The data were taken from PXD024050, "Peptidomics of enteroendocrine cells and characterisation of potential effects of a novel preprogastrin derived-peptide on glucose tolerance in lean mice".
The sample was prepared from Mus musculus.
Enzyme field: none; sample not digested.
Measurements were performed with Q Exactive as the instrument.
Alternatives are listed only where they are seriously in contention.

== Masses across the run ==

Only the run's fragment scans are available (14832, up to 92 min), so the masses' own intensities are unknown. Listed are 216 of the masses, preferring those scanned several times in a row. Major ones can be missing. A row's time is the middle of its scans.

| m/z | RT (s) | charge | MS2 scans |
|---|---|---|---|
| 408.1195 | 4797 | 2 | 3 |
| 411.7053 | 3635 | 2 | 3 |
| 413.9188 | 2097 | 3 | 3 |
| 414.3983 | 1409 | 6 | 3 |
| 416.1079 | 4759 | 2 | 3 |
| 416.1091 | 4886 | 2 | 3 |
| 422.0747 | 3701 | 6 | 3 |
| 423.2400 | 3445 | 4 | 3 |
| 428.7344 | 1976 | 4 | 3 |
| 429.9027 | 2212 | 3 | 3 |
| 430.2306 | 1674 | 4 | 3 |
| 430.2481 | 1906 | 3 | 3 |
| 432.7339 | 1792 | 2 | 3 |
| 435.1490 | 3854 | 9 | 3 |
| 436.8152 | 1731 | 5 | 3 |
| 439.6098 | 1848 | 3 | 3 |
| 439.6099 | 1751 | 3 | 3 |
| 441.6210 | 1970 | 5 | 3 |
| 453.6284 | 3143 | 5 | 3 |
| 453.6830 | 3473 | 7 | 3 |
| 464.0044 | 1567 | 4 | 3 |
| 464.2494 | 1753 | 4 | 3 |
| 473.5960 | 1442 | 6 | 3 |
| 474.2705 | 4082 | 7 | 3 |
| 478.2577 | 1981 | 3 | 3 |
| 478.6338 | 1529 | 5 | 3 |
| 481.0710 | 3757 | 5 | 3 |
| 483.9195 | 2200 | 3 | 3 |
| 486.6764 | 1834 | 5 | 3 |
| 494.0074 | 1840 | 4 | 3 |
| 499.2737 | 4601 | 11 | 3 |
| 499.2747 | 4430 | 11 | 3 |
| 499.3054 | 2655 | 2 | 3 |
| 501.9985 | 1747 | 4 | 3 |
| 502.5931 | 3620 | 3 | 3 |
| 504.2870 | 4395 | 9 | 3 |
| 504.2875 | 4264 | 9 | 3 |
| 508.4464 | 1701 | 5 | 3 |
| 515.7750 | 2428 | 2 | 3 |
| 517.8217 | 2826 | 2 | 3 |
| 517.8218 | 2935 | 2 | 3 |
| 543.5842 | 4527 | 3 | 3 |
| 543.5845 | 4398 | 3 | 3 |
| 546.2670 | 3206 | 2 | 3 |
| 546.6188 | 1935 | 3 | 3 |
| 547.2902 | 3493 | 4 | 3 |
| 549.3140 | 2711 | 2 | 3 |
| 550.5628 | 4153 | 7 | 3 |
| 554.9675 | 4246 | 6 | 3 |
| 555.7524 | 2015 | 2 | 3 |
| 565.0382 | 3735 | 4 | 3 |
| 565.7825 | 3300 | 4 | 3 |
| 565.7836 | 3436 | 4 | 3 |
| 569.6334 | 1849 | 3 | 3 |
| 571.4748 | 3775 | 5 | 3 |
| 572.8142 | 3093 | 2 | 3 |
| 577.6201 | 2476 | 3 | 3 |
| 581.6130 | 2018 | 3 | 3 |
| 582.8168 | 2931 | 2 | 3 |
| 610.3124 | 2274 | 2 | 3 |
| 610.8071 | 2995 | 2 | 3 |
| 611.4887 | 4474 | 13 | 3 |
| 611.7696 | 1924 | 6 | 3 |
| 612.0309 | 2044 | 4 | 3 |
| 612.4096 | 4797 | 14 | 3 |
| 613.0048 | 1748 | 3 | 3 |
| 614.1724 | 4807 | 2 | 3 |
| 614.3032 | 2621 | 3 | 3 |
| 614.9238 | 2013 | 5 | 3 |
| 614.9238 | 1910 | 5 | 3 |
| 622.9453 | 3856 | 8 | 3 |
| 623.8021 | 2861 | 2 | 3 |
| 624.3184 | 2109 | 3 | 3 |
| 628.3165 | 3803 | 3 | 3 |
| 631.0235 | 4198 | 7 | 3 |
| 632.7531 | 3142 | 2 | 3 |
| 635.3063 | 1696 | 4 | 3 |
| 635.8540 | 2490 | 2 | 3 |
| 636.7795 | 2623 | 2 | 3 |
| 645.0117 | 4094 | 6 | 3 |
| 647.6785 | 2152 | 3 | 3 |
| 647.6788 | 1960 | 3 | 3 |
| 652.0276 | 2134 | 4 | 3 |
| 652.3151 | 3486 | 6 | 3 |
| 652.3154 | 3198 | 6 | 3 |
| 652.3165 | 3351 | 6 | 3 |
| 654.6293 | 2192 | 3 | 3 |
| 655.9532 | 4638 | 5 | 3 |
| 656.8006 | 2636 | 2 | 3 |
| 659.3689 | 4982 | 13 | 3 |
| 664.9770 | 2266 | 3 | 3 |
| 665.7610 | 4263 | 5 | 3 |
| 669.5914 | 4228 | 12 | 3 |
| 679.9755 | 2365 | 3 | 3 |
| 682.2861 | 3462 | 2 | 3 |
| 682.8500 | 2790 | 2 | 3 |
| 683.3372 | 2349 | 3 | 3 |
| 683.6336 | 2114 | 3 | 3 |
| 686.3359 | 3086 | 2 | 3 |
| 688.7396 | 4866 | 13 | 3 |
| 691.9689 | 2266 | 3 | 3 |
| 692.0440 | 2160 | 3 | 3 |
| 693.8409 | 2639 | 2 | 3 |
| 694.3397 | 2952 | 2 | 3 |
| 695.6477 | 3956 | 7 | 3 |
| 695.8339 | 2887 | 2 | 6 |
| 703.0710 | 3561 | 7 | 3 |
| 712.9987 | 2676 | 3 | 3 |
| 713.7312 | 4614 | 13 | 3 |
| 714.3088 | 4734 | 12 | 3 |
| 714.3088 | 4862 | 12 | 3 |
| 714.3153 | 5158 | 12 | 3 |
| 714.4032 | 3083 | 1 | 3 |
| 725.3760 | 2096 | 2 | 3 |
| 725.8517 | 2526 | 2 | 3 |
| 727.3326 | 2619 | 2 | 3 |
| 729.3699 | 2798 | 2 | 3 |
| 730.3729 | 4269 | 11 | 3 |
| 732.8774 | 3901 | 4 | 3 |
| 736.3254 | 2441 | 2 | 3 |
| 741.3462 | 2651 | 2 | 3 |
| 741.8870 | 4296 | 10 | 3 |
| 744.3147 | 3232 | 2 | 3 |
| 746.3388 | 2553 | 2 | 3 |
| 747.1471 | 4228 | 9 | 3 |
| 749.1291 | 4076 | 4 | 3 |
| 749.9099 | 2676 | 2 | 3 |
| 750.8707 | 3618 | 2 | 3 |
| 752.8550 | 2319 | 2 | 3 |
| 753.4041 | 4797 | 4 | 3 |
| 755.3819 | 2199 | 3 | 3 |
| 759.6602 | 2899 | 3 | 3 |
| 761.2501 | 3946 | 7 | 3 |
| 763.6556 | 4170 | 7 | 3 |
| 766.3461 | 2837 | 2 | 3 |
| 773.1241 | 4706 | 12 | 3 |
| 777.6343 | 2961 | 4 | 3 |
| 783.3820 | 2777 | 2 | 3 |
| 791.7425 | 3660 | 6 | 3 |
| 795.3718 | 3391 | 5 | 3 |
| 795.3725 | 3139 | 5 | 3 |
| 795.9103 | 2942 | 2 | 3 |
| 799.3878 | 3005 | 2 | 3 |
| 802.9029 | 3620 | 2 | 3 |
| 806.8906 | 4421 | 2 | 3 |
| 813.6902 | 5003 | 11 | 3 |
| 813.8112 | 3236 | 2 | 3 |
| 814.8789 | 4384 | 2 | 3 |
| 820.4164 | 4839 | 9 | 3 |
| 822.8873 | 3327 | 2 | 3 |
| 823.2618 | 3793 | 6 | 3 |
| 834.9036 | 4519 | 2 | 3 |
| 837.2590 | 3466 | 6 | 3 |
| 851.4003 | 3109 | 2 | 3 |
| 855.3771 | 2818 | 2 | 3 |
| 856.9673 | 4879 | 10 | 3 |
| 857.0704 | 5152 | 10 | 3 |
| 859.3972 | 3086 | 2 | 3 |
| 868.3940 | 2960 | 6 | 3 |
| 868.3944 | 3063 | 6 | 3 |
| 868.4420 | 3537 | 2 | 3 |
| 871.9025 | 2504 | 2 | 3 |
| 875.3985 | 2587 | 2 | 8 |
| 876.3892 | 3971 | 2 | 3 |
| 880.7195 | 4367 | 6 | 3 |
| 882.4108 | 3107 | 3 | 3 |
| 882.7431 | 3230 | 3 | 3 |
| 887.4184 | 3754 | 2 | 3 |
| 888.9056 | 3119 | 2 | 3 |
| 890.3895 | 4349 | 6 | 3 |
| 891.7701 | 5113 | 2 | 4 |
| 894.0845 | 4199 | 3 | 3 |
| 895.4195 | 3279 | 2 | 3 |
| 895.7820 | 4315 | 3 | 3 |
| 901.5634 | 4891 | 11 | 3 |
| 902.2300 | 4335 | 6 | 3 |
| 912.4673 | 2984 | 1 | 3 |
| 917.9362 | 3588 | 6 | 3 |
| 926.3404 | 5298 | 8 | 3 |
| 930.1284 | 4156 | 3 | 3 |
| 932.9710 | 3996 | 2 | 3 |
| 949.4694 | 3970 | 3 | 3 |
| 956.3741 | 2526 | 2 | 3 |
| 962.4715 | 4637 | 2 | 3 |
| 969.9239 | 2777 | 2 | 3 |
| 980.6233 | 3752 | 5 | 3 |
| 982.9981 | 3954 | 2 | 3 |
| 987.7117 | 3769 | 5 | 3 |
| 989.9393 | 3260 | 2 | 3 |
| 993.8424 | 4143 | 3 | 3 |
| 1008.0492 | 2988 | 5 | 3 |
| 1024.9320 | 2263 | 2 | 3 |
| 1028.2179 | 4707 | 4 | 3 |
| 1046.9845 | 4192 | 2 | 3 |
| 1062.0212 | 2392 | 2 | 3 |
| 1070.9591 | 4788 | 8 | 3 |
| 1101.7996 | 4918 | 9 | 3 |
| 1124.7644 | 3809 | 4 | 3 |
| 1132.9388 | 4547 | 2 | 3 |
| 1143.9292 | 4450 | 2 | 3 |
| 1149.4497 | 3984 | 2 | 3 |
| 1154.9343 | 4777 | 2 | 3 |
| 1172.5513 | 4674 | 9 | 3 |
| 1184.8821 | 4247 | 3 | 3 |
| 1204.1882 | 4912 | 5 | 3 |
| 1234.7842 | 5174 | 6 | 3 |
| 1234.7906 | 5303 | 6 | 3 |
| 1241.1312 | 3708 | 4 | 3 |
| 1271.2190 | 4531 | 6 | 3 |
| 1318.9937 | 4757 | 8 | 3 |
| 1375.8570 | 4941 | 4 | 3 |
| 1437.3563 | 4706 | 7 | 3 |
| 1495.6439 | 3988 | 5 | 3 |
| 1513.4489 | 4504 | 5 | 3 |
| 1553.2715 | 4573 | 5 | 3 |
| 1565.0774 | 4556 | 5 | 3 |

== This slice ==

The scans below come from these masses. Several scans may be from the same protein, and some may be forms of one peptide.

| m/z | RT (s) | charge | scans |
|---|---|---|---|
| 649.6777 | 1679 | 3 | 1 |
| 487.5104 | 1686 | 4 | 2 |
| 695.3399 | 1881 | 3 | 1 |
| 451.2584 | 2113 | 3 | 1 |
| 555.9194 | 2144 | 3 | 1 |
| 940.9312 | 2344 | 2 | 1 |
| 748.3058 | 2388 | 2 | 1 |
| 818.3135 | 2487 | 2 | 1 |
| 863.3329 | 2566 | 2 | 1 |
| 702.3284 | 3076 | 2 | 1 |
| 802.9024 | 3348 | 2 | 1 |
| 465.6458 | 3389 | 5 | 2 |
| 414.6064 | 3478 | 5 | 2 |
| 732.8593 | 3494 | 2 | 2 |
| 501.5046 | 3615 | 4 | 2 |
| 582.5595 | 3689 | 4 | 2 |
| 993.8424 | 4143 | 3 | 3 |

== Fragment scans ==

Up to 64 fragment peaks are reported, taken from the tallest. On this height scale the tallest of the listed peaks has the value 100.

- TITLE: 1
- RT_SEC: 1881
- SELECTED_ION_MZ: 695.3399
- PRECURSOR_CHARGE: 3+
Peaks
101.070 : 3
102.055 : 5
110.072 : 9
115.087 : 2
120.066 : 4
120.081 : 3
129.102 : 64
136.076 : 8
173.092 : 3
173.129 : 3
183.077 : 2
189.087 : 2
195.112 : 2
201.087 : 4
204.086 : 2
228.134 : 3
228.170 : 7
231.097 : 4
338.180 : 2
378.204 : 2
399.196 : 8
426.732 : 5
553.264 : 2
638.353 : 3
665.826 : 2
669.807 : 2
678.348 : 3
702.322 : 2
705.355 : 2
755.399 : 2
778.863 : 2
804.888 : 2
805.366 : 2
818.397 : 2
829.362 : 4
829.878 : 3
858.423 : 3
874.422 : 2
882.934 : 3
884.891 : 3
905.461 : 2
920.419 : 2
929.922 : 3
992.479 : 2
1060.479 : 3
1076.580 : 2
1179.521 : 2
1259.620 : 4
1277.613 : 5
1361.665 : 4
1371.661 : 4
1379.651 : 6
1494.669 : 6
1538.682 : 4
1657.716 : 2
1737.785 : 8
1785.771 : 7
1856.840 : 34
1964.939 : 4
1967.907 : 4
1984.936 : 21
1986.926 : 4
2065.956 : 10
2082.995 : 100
Peaks accounted for: 120.07 is y1; 1179.52 is y10; 1379.65 is y12; 1494.67 is y13; 1657.72 is y14; 829.36 is y14(2+); 1785.77 is y15; 1856.84 is y16; 1984.94 is y17; 228.17 is b2; 705.36 is b6; 905.46 is b8; 818.40 is b14(2+); 882.93 is b15(2+); 1964.94 is b17; 102.06 is y1-18; 231.10 is y2-18; 874.42 is y8-17; 1361.67 is y12-18; 884.89 is y15-17(2+); 920.42 is y16-17(2+); 1967.91 is y17-17; 101.07 is imm. Q; 136.08 is imm. Y
Rank 1: VKAQYDSIC[Carbamidomethyl]QRSKAEAET
Certainty: 90%
Next best: nothing close

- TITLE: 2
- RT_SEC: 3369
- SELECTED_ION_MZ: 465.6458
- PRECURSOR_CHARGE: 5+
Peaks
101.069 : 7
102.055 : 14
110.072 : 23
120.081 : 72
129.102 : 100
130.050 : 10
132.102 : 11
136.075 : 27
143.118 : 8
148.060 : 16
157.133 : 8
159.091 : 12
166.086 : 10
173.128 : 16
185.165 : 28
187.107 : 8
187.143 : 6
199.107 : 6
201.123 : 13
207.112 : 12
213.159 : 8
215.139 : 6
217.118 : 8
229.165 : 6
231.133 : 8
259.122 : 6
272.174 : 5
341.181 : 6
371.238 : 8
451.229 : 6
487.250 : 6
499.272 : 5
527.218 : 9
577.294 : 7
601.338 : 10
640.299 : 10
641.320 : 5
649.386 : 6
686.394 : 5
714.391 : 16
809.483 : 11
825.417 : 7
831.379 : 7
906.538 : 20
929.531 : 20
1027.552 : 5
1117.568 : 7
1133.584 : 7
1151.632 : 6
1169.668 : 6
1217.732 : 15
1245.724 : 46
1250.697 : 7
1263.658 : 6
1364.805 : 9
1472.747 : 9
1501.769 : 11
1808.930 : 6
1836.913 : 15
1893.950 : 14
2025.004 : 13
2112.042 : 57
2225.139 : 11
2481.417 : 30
Peaks accounted for: 148.06 is y1; 527.22 is y6; 640.30 is y7; 825.42 is y9; 577.29 is y12(2+); 2025.00 is y20; 2112.04 is y21; 2225.14 is y22; 213.16 is b2; 130.05 is y1-18; 1263.66 is y13-18; 185.17 is a2; 102.06 is imm. E; 110.07 is imm. H; 159.09 is imm. W
Rank 1: VLSGEDKSNIKAAWGKIGGHGAE
Certainty: 90%
Next best: nothing close

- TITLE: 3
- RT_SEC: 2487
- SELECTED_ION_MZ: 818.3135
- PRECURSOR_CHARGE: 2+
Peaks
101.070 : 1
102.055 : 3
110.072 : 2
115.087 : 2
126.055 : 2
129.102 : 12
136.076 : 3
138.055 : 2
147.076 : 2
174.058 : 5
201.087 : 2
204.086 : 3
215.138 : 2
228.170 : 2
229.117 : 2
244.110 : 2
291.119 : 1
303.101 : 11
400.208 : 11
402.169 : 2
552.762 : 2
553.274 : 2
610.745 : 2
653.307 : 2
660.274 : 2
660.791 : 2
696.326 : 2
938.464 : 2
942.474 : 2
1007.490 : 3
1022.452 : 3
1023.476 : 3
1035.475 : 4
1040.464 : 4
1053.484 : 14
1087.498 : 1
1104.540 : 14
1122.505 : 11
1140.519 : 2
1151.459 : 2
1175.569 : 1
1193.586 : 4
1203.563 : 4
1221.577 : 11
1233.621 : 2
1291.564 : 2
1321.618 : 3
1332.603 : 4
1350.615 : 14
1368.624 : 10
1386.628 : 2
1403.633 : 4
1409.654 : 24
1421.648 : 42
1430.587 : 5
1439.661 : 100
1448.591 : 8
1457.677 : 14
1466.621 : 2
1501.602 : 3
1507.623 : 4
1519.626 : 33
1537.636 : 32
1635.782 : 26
Peaks accounted for: nothing assigned
Rank 1: no peptide assigned

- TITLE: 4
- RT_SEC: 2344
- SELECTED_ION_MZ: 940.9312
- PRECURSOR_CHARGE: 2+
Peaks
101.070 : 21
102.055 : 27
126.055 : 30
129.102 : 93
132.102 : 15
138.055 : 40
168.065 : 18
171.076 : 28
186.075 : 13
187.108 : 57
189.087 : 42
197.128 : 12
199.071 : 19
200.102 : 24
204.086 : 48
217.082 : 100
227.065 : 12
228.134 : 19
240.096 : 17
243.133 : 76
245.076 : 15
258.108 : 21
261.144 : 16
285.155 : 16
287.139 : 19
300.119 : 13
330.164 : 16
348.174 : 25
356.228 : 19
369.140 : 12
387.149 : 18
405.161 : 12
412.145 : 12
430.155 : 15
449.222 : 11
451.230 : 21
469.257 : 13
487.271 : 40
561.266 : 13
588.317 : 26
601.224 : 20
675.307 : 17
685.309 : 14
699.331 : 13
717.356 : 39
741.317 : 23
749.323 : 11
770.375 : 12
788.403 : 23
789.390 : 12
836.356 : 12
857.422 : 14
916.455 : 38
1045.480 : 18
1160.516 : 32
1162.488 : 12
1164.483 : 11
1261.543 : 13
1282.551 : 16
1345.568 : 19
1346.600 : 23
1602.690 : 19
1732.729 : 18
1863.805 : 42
Peaks accounted for: 132.10 is y1; 261.14 is y2; 348.17 is y3; 449.22 is y4; 836.36 is y8; 1164.48 is y11; 228.13 is b2; 356.23 is b3; 487.27 is b4; 588.32 is b5; 717.36 is b6; 788.40 is b7; 916.46 is b8; 1045.48 is b9; 1160.52 is b10; 243.13 is y2-18; 330.16 is y3-18; 469.26 is b4-18; 770.38 is b7-18; 1602.69 is b15-18; 1732.73 is b16-17; 405.16 is internal STSE; 430.16 is internal QEDG; 101.07 is imm. Q; 102.06 is imm. E
Rank 1: LNKMTEAQEDGQSTSEL
Certainty: 99%
Next best: nothing close

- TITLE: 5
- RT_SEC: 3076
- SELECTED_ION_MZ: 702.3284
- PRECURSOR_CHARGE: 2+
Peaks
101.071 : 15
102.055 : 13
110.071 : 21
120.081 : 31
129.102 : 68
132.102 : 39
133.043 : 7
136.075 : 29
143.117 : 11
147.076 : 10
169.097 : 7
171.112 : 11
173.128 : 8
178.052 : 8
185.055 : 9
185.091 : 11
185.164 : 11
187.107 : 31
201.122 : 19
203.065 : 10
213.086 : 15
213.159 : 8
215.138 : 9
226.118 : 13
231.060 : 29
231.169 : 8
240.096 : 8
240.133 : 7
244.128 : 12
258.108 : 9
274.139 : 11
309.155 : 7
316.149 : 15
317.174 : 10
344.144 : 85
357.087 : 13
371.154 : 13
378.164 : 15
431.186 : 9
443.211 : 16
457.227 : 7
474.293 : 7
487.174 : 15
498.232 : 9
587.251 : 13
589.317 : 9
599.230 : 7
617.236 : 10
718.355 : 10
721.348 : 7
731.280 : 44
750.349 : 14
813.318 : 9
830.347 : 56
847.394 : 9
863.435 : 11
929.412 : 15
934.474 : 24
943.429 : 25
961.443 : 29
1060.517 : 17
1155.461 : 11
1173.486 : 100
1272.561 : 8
Peaks accounted for: 132.10 is y1; 231.17 is y2; 474.29 is y4; 589.32 is y5; 718.36 is y6; 847.39 is y7; 961.44 is y8; 1060.52 is y9; 231.06 is b2; 344.14 is b3; 443.21 is b4; 1173.49 is b10; 587.25 is b10(2+); 1272.56 is b11; 213.16 is y2-18; 943.43 is y8-18; 1155.46 is b10-18; 203.07 is a2; 316.15 is a3; 102.06 is imm. E
Rank 1: DDIVNEEDKDVL
Certainty: 99%
Next best: nothing close

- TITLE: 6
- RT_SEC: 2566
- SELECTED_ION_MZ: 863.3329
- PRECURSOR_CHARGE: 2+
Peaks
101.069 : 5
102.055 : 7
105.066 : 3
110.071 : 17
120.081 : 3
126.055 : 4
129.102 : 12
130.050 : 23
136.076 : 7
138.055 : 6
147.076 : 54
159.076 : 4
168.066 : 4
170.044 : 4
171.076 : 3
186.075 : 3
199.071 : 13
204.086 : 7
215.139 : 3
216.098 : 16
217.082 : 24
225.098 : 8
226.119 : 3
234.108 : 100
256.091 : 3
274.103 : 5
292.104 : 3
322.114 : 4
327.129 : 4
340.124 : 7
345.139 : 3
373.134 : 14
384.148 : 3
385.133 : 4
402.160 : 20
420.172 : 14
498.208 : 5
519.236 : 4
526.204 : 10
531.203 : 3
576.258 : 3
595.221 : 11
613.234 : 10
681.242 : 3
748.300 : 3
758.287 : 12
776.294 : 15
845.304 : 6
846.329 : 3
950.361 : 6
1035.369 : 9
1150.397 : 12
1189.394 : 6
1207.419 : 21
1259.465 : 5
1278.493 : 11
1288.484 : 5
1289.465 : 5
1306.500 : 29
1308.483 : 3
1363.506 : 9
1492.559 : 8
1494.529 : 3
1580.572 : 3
Peaks accounted for: 147.08 is y1; 234.11 is y2; 420.17 is y4; 519.24 is y5; 576.26 is y6; 950.36 is y10; 225.10 is b2; 340.12 is b3; 526.20 is b4; 613.23 is b5; 776.29 is b6; 1035.37 is b9; 1150.40 is b10; 1207.42 is b11; 1306.50 is b12; 1363.51 is b13; 1492.56 is b14; 130.05 is y1-17; 216.10 is y2-18; 217.08 is y2-17; 345.14 is y3-18; 402.16 is y4-18; 322.11 is b3-18; 595.22 is b5-18; 758.29 is b6-18; 1288.48 is b12-18; 498.21 is a4; 748.30 is a6; 1278.49 is a12; 256.09 is internal GES-18; 274.10 is internal GES; 101.07 is imm. Q; 102.06 is imm. E; 110.07 is imm. H; 136.08 is imm. Y
Rank 1: HSDWSYSGDDGVGESQ
Certainty: 99%
Next best: nothing close

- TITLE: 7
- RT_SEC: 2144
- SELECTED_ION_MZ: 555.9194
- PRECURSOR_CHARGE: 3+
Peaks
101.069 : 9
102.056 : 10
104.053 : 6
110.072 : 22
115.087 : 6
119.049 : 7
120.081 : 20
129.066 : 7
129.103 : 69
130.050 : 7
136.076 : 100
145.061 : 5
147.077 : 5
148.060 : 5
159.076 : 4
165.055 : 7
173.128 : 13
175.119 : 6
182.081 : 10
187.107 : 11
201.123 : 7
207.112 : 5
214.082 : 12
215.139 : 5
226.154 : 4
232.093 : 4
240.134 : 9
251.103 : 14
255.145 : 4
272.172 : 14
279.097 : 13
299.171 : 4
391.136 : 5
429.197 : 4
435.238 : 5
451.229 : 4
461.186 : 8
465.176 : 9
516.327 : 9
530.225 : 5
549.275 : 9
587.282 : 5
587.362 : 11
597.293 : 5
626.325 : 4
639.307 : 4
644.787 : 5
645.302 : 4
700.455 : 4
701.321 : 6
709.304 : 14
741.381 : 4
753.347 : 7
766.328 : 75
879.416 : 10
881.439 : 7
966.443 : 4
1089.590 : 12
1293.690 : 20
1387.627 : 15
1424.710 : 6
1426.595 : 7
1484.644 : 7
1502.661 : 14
Peaks accounted for: 182.08 is y1; 639.31 is y6; 753.35 is y7; 881.44 is y8; 587.28 is y10(2+); 644.79 is y11(2+); 1387.63 is y12; 1502.66 is y13; 279.10 is b2; 1484.64 is b13; 251.10 is a2; 102.06 is imm. E; 136.08 is imm. Y
Rank 1: YDVDYEKNAKGSNY
Certainty: 99%
Next best: nothing close

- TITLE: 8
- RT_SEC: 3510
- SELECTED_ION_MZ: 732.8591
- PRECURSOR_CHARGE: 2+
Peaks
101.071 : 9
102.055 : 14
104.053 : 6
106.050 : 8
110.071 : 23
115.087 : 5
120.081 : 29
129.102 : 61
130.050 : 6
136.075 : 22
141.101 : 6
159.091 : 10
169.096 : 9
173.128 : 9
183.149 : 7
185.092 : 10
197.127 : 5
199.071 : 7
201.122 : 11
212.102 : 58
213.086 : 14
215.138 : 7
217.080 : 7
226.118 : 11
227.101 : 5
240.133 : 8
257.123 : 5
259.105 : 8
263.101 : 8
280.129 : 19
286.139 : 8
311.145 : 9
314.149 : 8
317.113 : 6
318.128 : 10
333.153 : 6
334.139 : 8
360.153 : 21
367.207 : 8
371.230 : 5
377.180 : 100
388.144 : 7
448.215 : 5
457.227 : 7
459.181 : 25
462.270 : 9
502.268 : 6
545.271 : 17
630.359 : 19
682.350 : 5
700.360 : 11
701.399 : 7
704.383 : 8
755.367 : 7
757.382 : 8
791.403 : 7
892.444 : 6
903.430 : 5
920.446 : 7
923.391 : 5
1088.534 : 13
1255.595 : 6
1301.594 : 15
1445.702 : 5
Peaks accounted for: 280.13 is y2; 377.18 is y3; 448.22 is y4; 545.27 is y5; 130.05 is b1; 217.08 is b2; 388.14 is b4; 459.18 is b5; 700.36 is b7; 757.38 is b8; 920.45 is b9; 1088.53 is b11; 263.10 is y2-17; 360.15 is y3-17; 199.07 is b2-18; 682.35 is b7-18; 102.06 is a1; 892.44 is a9; 141.10 is internal PA-28; 169.10 is internal PA; 212.10 is internal PN; 259.11 is internal SGN; 462.27 is internal KIGY; 120.08 is imm. F; 136.08 is imm. Y
Rank 1: [Acetyl]-SSGNAKIGYPAPNF
Certainty: 99%
Next best: nothing close

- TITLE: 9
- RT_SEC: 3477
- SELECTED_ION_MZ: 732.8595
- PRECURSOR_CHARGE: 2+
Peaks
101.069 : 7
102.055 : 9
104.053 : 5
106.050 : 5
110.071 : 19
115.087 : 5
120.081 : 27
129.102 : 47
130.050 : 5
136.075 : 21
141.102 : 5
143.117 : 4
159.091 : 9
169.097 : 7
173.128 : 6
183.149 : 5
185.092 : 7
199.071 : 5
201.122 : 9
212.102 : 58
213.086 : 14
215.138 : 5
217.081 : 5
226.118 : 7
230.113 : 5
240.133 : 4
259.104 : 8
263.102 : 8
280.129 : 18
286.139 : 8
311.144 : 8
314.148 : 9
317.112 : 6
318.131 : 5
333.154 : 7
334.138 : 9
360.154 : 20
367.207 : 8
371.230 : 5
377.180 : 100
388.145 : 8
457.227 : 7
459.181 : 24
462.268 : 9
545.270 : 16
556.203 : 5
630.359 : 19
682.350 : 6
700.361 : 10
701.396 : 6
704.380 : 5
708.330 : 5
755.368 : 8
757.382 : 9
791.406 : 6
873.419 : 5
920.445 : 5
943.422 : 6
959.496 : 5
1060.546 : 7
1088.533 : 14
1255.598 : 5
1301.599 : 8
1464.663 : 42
The same precursor as scan 8. Recurring here: scan 8's b5, b7, b8, b9, b11, y2, y3 and y5.
Peaks accounted for: 280.13 is y2; 377.18 is y3; 545.27 is y5; 708.33 is y6; 130.05 is b1; 217.08 is b2; 388.15 is b4; 459.18 is b5; 700.36 is b7; 757.38 is b8; 920.45 is b9; 1088.53 is b11; 263.10 is y2-17; 360.15 is y3-17; 1060.55 is y10-17; 199.07 is b2-18; 682.35 is b7-18; 102.06 is a1; 141.10 is internal PA-28; 169.10 is internal PA; 212.10 is internal PN; 259.10 is internal SGN; 462.27 is internal KIGY; 120.08 is imm. F; 136.08 is imm. Y
Rank 1: [Acetyl]-SSGNAKIGYPAPNF
Certainty: 99%
Next best: nothing close

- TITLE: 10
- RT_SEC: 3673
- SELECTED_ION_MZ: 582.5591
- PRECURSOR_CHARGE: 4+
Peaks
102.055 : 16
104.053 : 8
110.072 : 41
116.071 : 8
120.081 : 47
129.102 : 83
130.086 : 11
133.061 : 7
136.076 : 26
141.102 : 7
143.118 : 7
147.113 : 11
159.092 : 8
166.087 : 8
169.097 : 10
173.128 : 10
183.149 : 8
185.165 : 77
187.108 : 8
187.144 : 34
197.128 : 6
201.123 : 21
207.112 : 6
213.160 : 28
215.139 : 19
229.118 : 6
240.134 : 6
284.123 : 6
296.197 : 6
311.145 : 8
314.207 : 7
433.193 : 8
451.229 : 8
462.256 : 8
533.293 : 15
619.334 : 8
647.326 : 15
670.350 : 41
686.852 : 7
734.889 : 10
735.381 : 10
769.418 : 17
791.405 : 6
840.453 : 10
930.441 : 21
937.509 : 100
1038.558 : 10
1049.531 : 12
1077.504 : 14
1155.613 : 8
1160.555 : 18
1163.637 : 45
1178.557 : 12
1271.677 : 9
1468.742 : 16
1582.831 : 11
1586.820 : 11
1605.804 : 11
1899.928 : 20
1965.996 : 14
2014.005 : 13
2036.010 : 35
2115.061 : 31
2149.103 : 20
Peaks accounted for: 147.11 is y1; 462.26 is y4; 533.29 is y5; 670.35 is y6; 769.42 is y7; 840.45 is y8; 937.51 is y9; 1038.56 is y10; 1468.74 is y14; 1605.80 is y15; 2014.01 is y19; 2115.06 is y20; 213.16 is b2; 314.21 is b3; 129.10 is y1-18; 130.09 is y1-17; 296.20 is b3-18; 686.85 is b13-18(2+); 735.38 is b14-18(2+); 185.17 is a2; 141.10 is internal PA-28; 169.10 is internal PA; 173.13 is internal VT-28; 187.14 is internal TL-28; 197.13 is internal TL-18; 201.12 is internal VT; 215.14 is internal TL; 229.12 is internal LD; 284.12 is internal PAD; 433.19 is internal ASHH; 110.07 is imm. H; 120.08 is imm. F
Rank 1: LVTLASHHPADFTPAVHASLDK
Certainty: 99%
Next best: nothing close

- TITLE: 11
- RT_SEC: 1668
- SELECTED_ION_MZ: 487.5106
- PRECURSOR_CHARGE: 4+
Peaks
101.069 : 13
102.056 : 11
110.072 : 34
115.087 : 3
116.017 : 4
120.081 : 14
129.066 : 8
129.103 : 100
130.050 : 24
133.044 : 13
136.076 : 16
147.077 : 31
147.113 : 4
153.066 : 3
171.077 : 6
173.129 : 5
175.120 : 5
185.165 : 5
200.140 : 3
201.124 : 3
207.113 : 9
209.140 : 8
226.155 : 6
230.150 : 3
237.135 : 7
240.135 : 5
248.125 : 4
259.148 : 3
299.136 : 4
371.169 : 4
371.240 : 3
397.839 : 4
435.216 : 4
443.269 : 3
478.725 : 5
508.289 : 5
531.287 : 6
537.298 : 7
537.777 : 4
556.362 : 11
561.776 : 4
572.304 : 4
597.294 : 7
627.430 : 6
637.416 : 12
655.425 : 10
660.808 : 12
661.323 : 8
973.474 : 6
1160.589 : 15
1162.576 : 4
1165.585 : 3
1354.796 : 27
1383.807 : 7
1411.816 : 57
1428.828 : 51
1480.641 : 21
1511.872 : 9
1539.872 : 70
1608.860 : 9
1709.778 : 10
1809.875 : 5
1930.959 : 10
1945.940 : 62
Peaks accounted for: 147.08 is y1; 248.13 is y2; 556.36 is b5; 655.43 is b6; 1354.80 is b13; 1411.82 is b14; 1539.87 is b15; 129.07 is y1-18; 130.05 is y1-17; 637.42 is b6-18; 627.43 is a6; 1511.87 is a15; 133.04 is imm. C(cam)
Rank 1: ARVTKVLGRTGSQGQC[Carbamidomethyl]TQ
Certainty: 90%
Next best: nothing close

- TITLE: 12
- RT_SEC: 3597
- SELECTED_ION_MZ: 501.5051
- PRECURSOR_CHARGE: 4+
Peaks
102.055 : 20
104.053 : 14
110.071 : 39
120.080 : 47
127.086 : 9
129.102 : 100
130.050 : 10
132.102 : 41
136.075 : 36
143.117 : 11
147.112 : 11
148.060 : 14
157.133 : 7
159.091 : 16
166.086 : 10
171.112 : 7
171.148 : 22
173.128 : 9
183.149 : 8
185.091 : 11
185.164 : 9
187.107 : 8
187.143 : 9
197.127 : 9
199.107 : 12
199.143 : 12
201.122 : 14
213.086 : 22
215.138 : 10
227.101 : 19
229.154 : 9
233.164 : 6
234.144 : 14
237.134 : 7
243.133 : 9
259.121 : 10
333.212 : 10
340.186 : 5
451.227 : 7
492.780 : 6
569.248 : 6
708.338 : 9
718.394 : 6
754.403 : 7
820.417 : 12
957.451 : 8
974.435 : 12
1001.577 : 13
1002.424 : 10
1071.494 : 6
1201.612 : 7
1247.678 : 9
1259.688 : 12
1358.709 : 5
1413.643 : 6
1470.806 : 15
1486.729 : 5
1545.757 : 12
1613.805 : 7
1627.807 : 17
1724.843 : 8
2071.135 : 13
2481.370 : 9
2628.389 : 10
Peaks accounted for: 132.10 is y1; 1001.58 is y9; 213.09 is b2; 1002.42 is b9; 243.13 is y2-18; 340.19 is y3-18; 492.78 is y9-17(2+); 1486.73 is y13-17; 1413.64 is b13-18; 1627.81 is b15-18; 1724.84 is b16-18; 185.09 is a2; 102.06 is imm. E; 104.05 is imm. M; 110.07 is imm. H
Rank 1: PDLSSHNNHMAKVLTPEL
Certainty: 60%
Next best: nothing close

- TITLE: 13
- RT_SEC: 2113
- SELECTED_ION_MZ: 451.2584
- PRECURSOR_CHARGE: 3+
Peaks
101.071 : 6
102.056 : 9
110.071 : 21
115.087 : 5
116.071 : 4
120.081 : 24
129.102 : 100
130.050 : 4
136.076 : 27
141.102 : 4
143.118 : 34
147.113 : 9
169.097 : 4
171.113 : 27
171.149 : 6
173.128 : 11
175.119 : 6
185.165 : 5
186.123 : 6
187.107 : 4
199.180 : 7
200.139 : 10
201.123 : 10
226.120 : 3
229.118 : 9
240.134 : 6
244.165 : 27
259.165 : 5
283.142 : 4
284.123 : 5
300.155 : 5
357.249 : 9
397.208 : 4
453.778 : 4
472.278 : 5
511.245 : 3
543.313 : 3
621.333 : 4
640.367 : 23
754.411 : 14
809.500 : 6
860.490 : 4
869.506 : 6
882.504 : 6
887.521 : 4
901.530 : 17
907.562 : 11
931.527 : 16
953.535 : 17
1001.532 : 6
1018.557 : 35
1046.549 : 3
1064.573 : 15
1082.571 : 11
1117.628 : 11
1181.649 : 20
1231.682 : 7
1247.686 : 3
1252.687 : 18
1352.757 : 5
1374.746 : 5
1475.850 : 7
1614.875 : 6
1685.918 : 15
Peaks accounted for: 147.11 is y1; 244.17 is y2; 357.25 is y3; 472.28 is y4; 543.31 is y5; 640.37 is y6; 754.41 is y7; 882.50 is y8; 953.54 is y9; 1181.65 is y11; 1252.69 is y12; 171.11 is b2; 129.10 is y1-18; 1064.57 is y10-18; 143.12 is a2; 284.12 is internal PAD; 300.16 is internal AVE; 397.21 is internal PADL; 102.06 is imm. E
Rank 1: VAVEAKNPADLPK
Certainty: 99%
Next best: nothing close

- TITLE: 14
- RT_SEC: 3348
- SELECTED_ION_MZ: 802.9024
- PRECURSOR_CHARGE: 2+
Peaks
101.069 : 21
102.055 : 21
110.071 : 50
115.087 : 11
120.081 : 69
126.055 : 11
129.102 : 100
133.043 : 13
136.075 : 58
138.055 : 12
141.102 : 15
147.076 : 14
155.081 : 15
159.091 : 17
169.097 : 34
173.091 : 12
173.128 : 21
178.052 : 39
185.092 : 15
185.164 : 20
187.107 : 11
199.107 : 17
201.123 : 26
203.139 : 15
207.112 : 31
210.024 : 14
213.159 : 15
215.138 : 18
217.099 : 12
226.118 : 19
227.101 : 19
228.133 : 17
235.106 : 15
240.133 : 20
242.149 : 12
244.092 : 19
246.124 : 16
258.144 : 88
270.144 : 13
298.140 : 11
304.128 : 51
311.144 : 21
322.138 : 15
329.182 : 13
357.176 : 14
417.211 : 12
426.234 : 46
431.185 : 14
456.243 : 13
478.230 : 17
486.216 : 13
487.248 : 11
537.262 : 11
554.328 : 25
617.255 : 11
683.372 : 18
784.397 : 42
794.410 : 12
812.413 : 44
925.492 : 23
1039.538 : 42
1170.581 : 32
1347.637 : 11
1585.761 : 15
Peaks accounted for: 258.14 is y3; 329.18 is y4; 426.23 is y5; 554.33 is y6; 683.37 is y7; 812.41 is y8; 925.49 is y9; 1039.54 is y10; 1170.58 is y11; 235.11 is b2; 322.14 is b3; 240.13 is y3-18; 794.41 is y8-18; 217.10 is b2-18; 304.13 is b3-18; 417.21 is b4-18; 207.11 is a2; 357.18 is internal NLE; 486.22 is internal NLEE; 102.06 is imm. E; 120.08 is imm. F
Rank 1: FSSLMNLEEKPAPAA
Certainty: 99%
Next best: nothing close

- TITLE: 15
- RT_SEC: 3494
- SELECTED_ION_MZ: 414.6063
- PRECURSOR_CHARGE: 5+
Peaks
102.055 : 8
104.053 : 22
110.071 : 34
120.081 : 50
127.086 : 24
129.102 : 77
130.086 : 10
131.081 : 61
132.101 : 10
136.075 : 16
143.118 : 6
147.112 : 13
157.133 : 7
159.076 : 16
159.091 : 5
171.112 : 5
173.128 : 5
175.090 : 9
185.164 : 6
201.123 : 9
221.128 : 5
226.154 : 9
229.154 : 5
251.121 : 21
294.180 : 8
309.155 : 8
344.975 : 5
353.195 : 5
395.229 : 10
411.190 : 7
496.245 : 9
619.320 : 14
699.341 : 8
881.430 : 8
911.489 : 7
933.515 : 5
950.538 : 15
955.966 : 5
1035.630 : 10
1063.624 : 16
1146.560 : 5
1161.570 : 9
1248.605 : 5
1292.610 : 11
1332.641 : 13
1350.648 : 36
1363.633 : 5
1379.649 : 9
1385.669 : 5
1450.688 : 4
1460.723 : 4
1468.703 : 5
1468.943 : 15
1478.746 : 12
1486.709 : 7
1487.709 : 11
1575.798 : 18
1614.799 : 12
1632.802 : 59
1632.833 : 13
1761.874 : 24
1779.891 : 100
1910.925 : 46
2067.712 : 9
Peaks accounted for: 147.11 is y1; 294.18 is y2; 395.23 is y3; 619.32 is y5; 1146.56 is y11; 1350.65 is y13; 1478.75 is y14; 1575.80 is y15; 1632.83 is y16; 1779.89 is y17; 1910.93 is y18; 955.97 is y18(2+); 159.08 is b2; 1450.69 is b15; 129.10 is y1-18; 130.09 is y1-17; 1332.64 is y13-18; 1460.72 is y14-18; 1614.80 is y16-18; 1761.87 is y17-18; 131.08 is a2; 226.15 is internal PK; 102.06 is imm. E; 104.05 is imm. M; 110.07 is imm. H; 120.08 is imm. F
Rank 1: SAMFGPKGFGRGGAESHTFK
Certainty: 99%
Next best: nothing close

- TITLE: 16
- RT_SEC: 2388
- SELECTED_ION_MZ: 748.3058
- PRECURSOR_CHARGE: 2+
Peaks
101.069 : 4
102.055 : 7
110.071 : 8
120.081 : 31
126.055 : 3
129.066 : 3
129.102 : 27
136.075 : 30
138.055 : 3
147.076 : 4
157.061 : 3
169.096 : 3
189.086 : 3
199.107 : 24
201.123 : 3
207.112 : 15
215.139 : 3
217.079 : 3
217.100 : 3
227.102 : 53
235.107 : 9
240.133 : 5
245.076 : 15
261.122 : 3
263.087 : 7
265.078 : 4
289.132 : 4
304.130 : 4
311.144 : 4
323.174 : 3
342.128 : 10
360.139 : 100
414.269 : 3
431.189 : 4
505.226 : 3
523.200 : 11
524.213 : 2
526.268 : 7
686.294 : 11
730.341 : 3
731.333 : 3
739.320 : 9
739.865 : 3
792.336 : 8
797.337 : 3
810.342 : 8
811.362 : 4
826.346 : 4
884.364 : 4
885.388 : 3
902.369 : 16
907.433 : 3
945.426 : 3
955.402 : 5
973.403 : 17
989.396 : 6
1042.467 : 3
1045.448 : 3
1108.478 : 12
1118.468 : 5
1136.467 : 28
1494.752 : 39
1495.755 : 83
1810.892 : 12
Peaks accounted for: 263.09 is y2; 360.14 is y3; 523.20 is y4; 885.39 is y7; 235.11 is b2; 810.34 is b7; 973.40 is b8; 1136.47 is b9; 245.08 is y2-18; 342.13 is y3-18; 304.13 is b3-18; 792.34 is b7-18; 955.40 is b8-18; 1118.47 is b9-18; 207.11 is a2; 1108.48 is a9; 189.09 is internal SE-28; 199.11 is internal PE-28; 217.08 is internal SE; 227.10 is internal PE; 261.12 is internal YP; 289.13 is internal C[Carbamidomethyl]K; 102.06 is imm. E; 120.08 is imm. F; 136.08 is imm. Y
Rank 1: FSSEC[Carbamidomethyl]KAYYPED
Certainty: 99%
Next best: nothing close

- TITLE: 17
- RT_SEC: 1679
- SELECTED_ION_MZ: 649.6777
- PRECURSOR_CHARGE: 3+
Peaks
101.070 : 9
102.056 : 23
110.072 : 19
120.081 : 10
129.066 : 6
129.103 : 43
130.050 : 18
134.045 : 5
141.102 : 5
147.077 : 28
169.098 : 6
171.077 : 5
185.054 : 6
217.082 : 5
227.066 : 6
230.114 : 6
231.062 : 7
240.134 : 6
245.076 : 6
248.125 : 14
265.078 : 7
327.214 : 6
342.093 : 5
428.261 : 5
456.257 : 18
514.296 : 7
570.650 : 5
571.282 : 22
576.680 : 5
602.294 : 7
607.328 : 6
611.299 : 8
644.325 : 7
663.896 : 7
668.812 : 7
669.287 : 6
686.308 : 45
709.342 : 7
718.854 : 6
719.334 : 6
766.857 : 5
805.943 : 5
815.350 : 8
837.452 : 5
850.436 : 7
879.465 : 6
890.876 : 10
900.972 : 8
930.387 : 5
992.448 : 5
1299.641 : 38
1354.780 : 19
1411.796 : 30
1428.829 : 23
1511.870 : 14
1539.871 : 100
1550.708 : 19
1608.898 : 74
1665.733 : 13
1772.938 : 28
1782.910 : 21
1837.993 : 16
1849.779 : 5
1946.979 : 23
Same neutral mass as scan 11, at another charge and at about the same time. Recurring here: scan 11's b13, b14, b15, y1 and y2.
Peaks accounted for: 147.08 is y1; 248.13 is y2; 327.21 is b3; 428.26 is b4; 1354.78 is b13; 1411.80 is b14; 1539.87 is b15; 900.97 is b17(2+); 129.07 is y1-18; 130.05 is y1-17; 230.11 is y2-18; 1511.87 is a15; 101.07 is imm. Q
Rank 1: ARVTKVLGRTGSQGQC[Carbamidomethyl]TQ
Certainty: 90%
Next best: nothing close

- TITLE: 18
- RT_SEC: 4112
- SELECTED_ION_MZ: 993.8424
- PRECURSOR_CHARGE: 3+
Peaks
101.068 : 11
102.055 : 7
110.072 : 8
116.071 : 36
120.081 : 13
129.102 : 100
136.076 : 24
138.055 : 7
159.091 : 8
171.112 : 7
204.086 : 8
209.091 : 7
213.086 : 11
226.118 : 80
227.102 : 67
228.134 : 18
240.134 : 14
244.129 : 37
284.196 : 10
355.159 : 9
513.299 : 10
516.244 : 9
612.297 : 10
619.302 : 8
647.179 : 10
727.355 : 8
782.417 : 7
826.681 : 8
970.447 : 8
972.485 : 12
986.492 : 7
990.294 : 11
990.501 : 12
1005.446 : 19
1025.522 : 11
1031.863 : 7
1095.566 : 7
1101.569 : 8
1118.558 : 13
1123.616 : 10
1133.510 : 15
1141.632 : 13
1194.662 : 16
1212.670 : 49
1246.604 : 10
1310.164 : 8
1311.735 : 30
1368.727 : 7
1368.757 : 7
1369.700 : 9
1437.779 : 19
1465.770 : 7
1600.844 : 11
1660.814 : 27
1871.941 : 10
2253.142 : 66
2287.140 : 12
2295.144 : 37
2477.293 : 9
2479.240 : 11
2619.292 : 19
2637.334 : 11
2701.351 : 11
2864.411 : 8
Peaks accounted for: nothing assigned
Rank 1: unidentified

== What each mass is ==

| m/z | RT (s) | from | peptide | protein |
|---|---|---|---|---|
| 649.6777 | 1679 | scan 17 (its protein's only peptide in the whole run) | ARVTKVLGRTGSQGQC[Carbamidomethyl]TQ | Rps28 (rests on one peptide) |
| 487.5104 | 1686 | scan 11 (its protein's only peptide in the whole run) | ARVTKVLGRTGSQGQC[Carbamidomethyl]TQ | Rps28 (rests on one peptide) |
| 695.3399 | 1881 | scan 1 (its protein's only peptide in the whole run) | VKAQYDSIC[Carbamidomethyl]QRSKAEAET | Krt1 (or a close relative) (rests on one peptide) |
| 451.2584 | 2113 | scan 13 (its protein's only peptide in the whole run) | VAVEAKNPADLPK | Eef2 (rests on one peptide) |
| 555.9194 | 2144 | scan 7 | YDVDYEKNAKGSNY | Pdia3 |
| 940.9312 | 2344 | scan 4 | LNKMTEAQEDGQSTSEL | Hsp90b1 |
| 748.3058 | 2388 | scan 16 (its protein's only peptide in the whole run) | FSSEC[Carbamidomethyl]KAYYPED | Scgb2b27 (rests on one peptide) |
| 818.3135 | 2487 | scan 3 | unknown | - |
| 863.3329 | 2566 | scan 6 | HSDWSYSGDDGVGESQ | Ca6 |
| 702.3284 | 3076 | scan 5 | DDIVNEEDKDVL | Pdia3 |
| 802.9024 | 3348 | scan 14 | FSSLMNLEEKPAPAA | Apoa2 |
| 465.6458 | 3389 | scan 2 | VLSGEDKSNIKAAWGKIGGHGAE | Hba (or a close relative) |
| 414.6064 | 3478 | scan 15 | SAMFGPKGFGRGGAESHTFK | Crip1 |
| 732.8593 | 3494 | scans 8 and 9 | [Acetyl]-SSGNAKIGYPAPNF | Prdx1 |
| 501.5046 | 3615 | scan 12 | PDLSSHNNHMAKVLTPEL (uncertain) | Ckb, if the peptide is right |
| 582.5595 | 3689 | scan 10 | LVTLASHHPADFTPAVHASLDK | Hba (or a close relative) |
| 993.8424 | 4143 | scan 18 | unknown | - |

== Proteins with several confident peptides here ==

- Scans 2 and 10: 2 peptides of Hemoglobin subunit alpha (Hba, P01942). These scans cover residues 2-24 and 107-128 of its 142 residues.
- Scans 5 and 7: 2 peptides of Protein disulfide-isomerase A3 (Pdia3, P27773). These scans cover residues 265-278 and 387-398 of its 505 residues.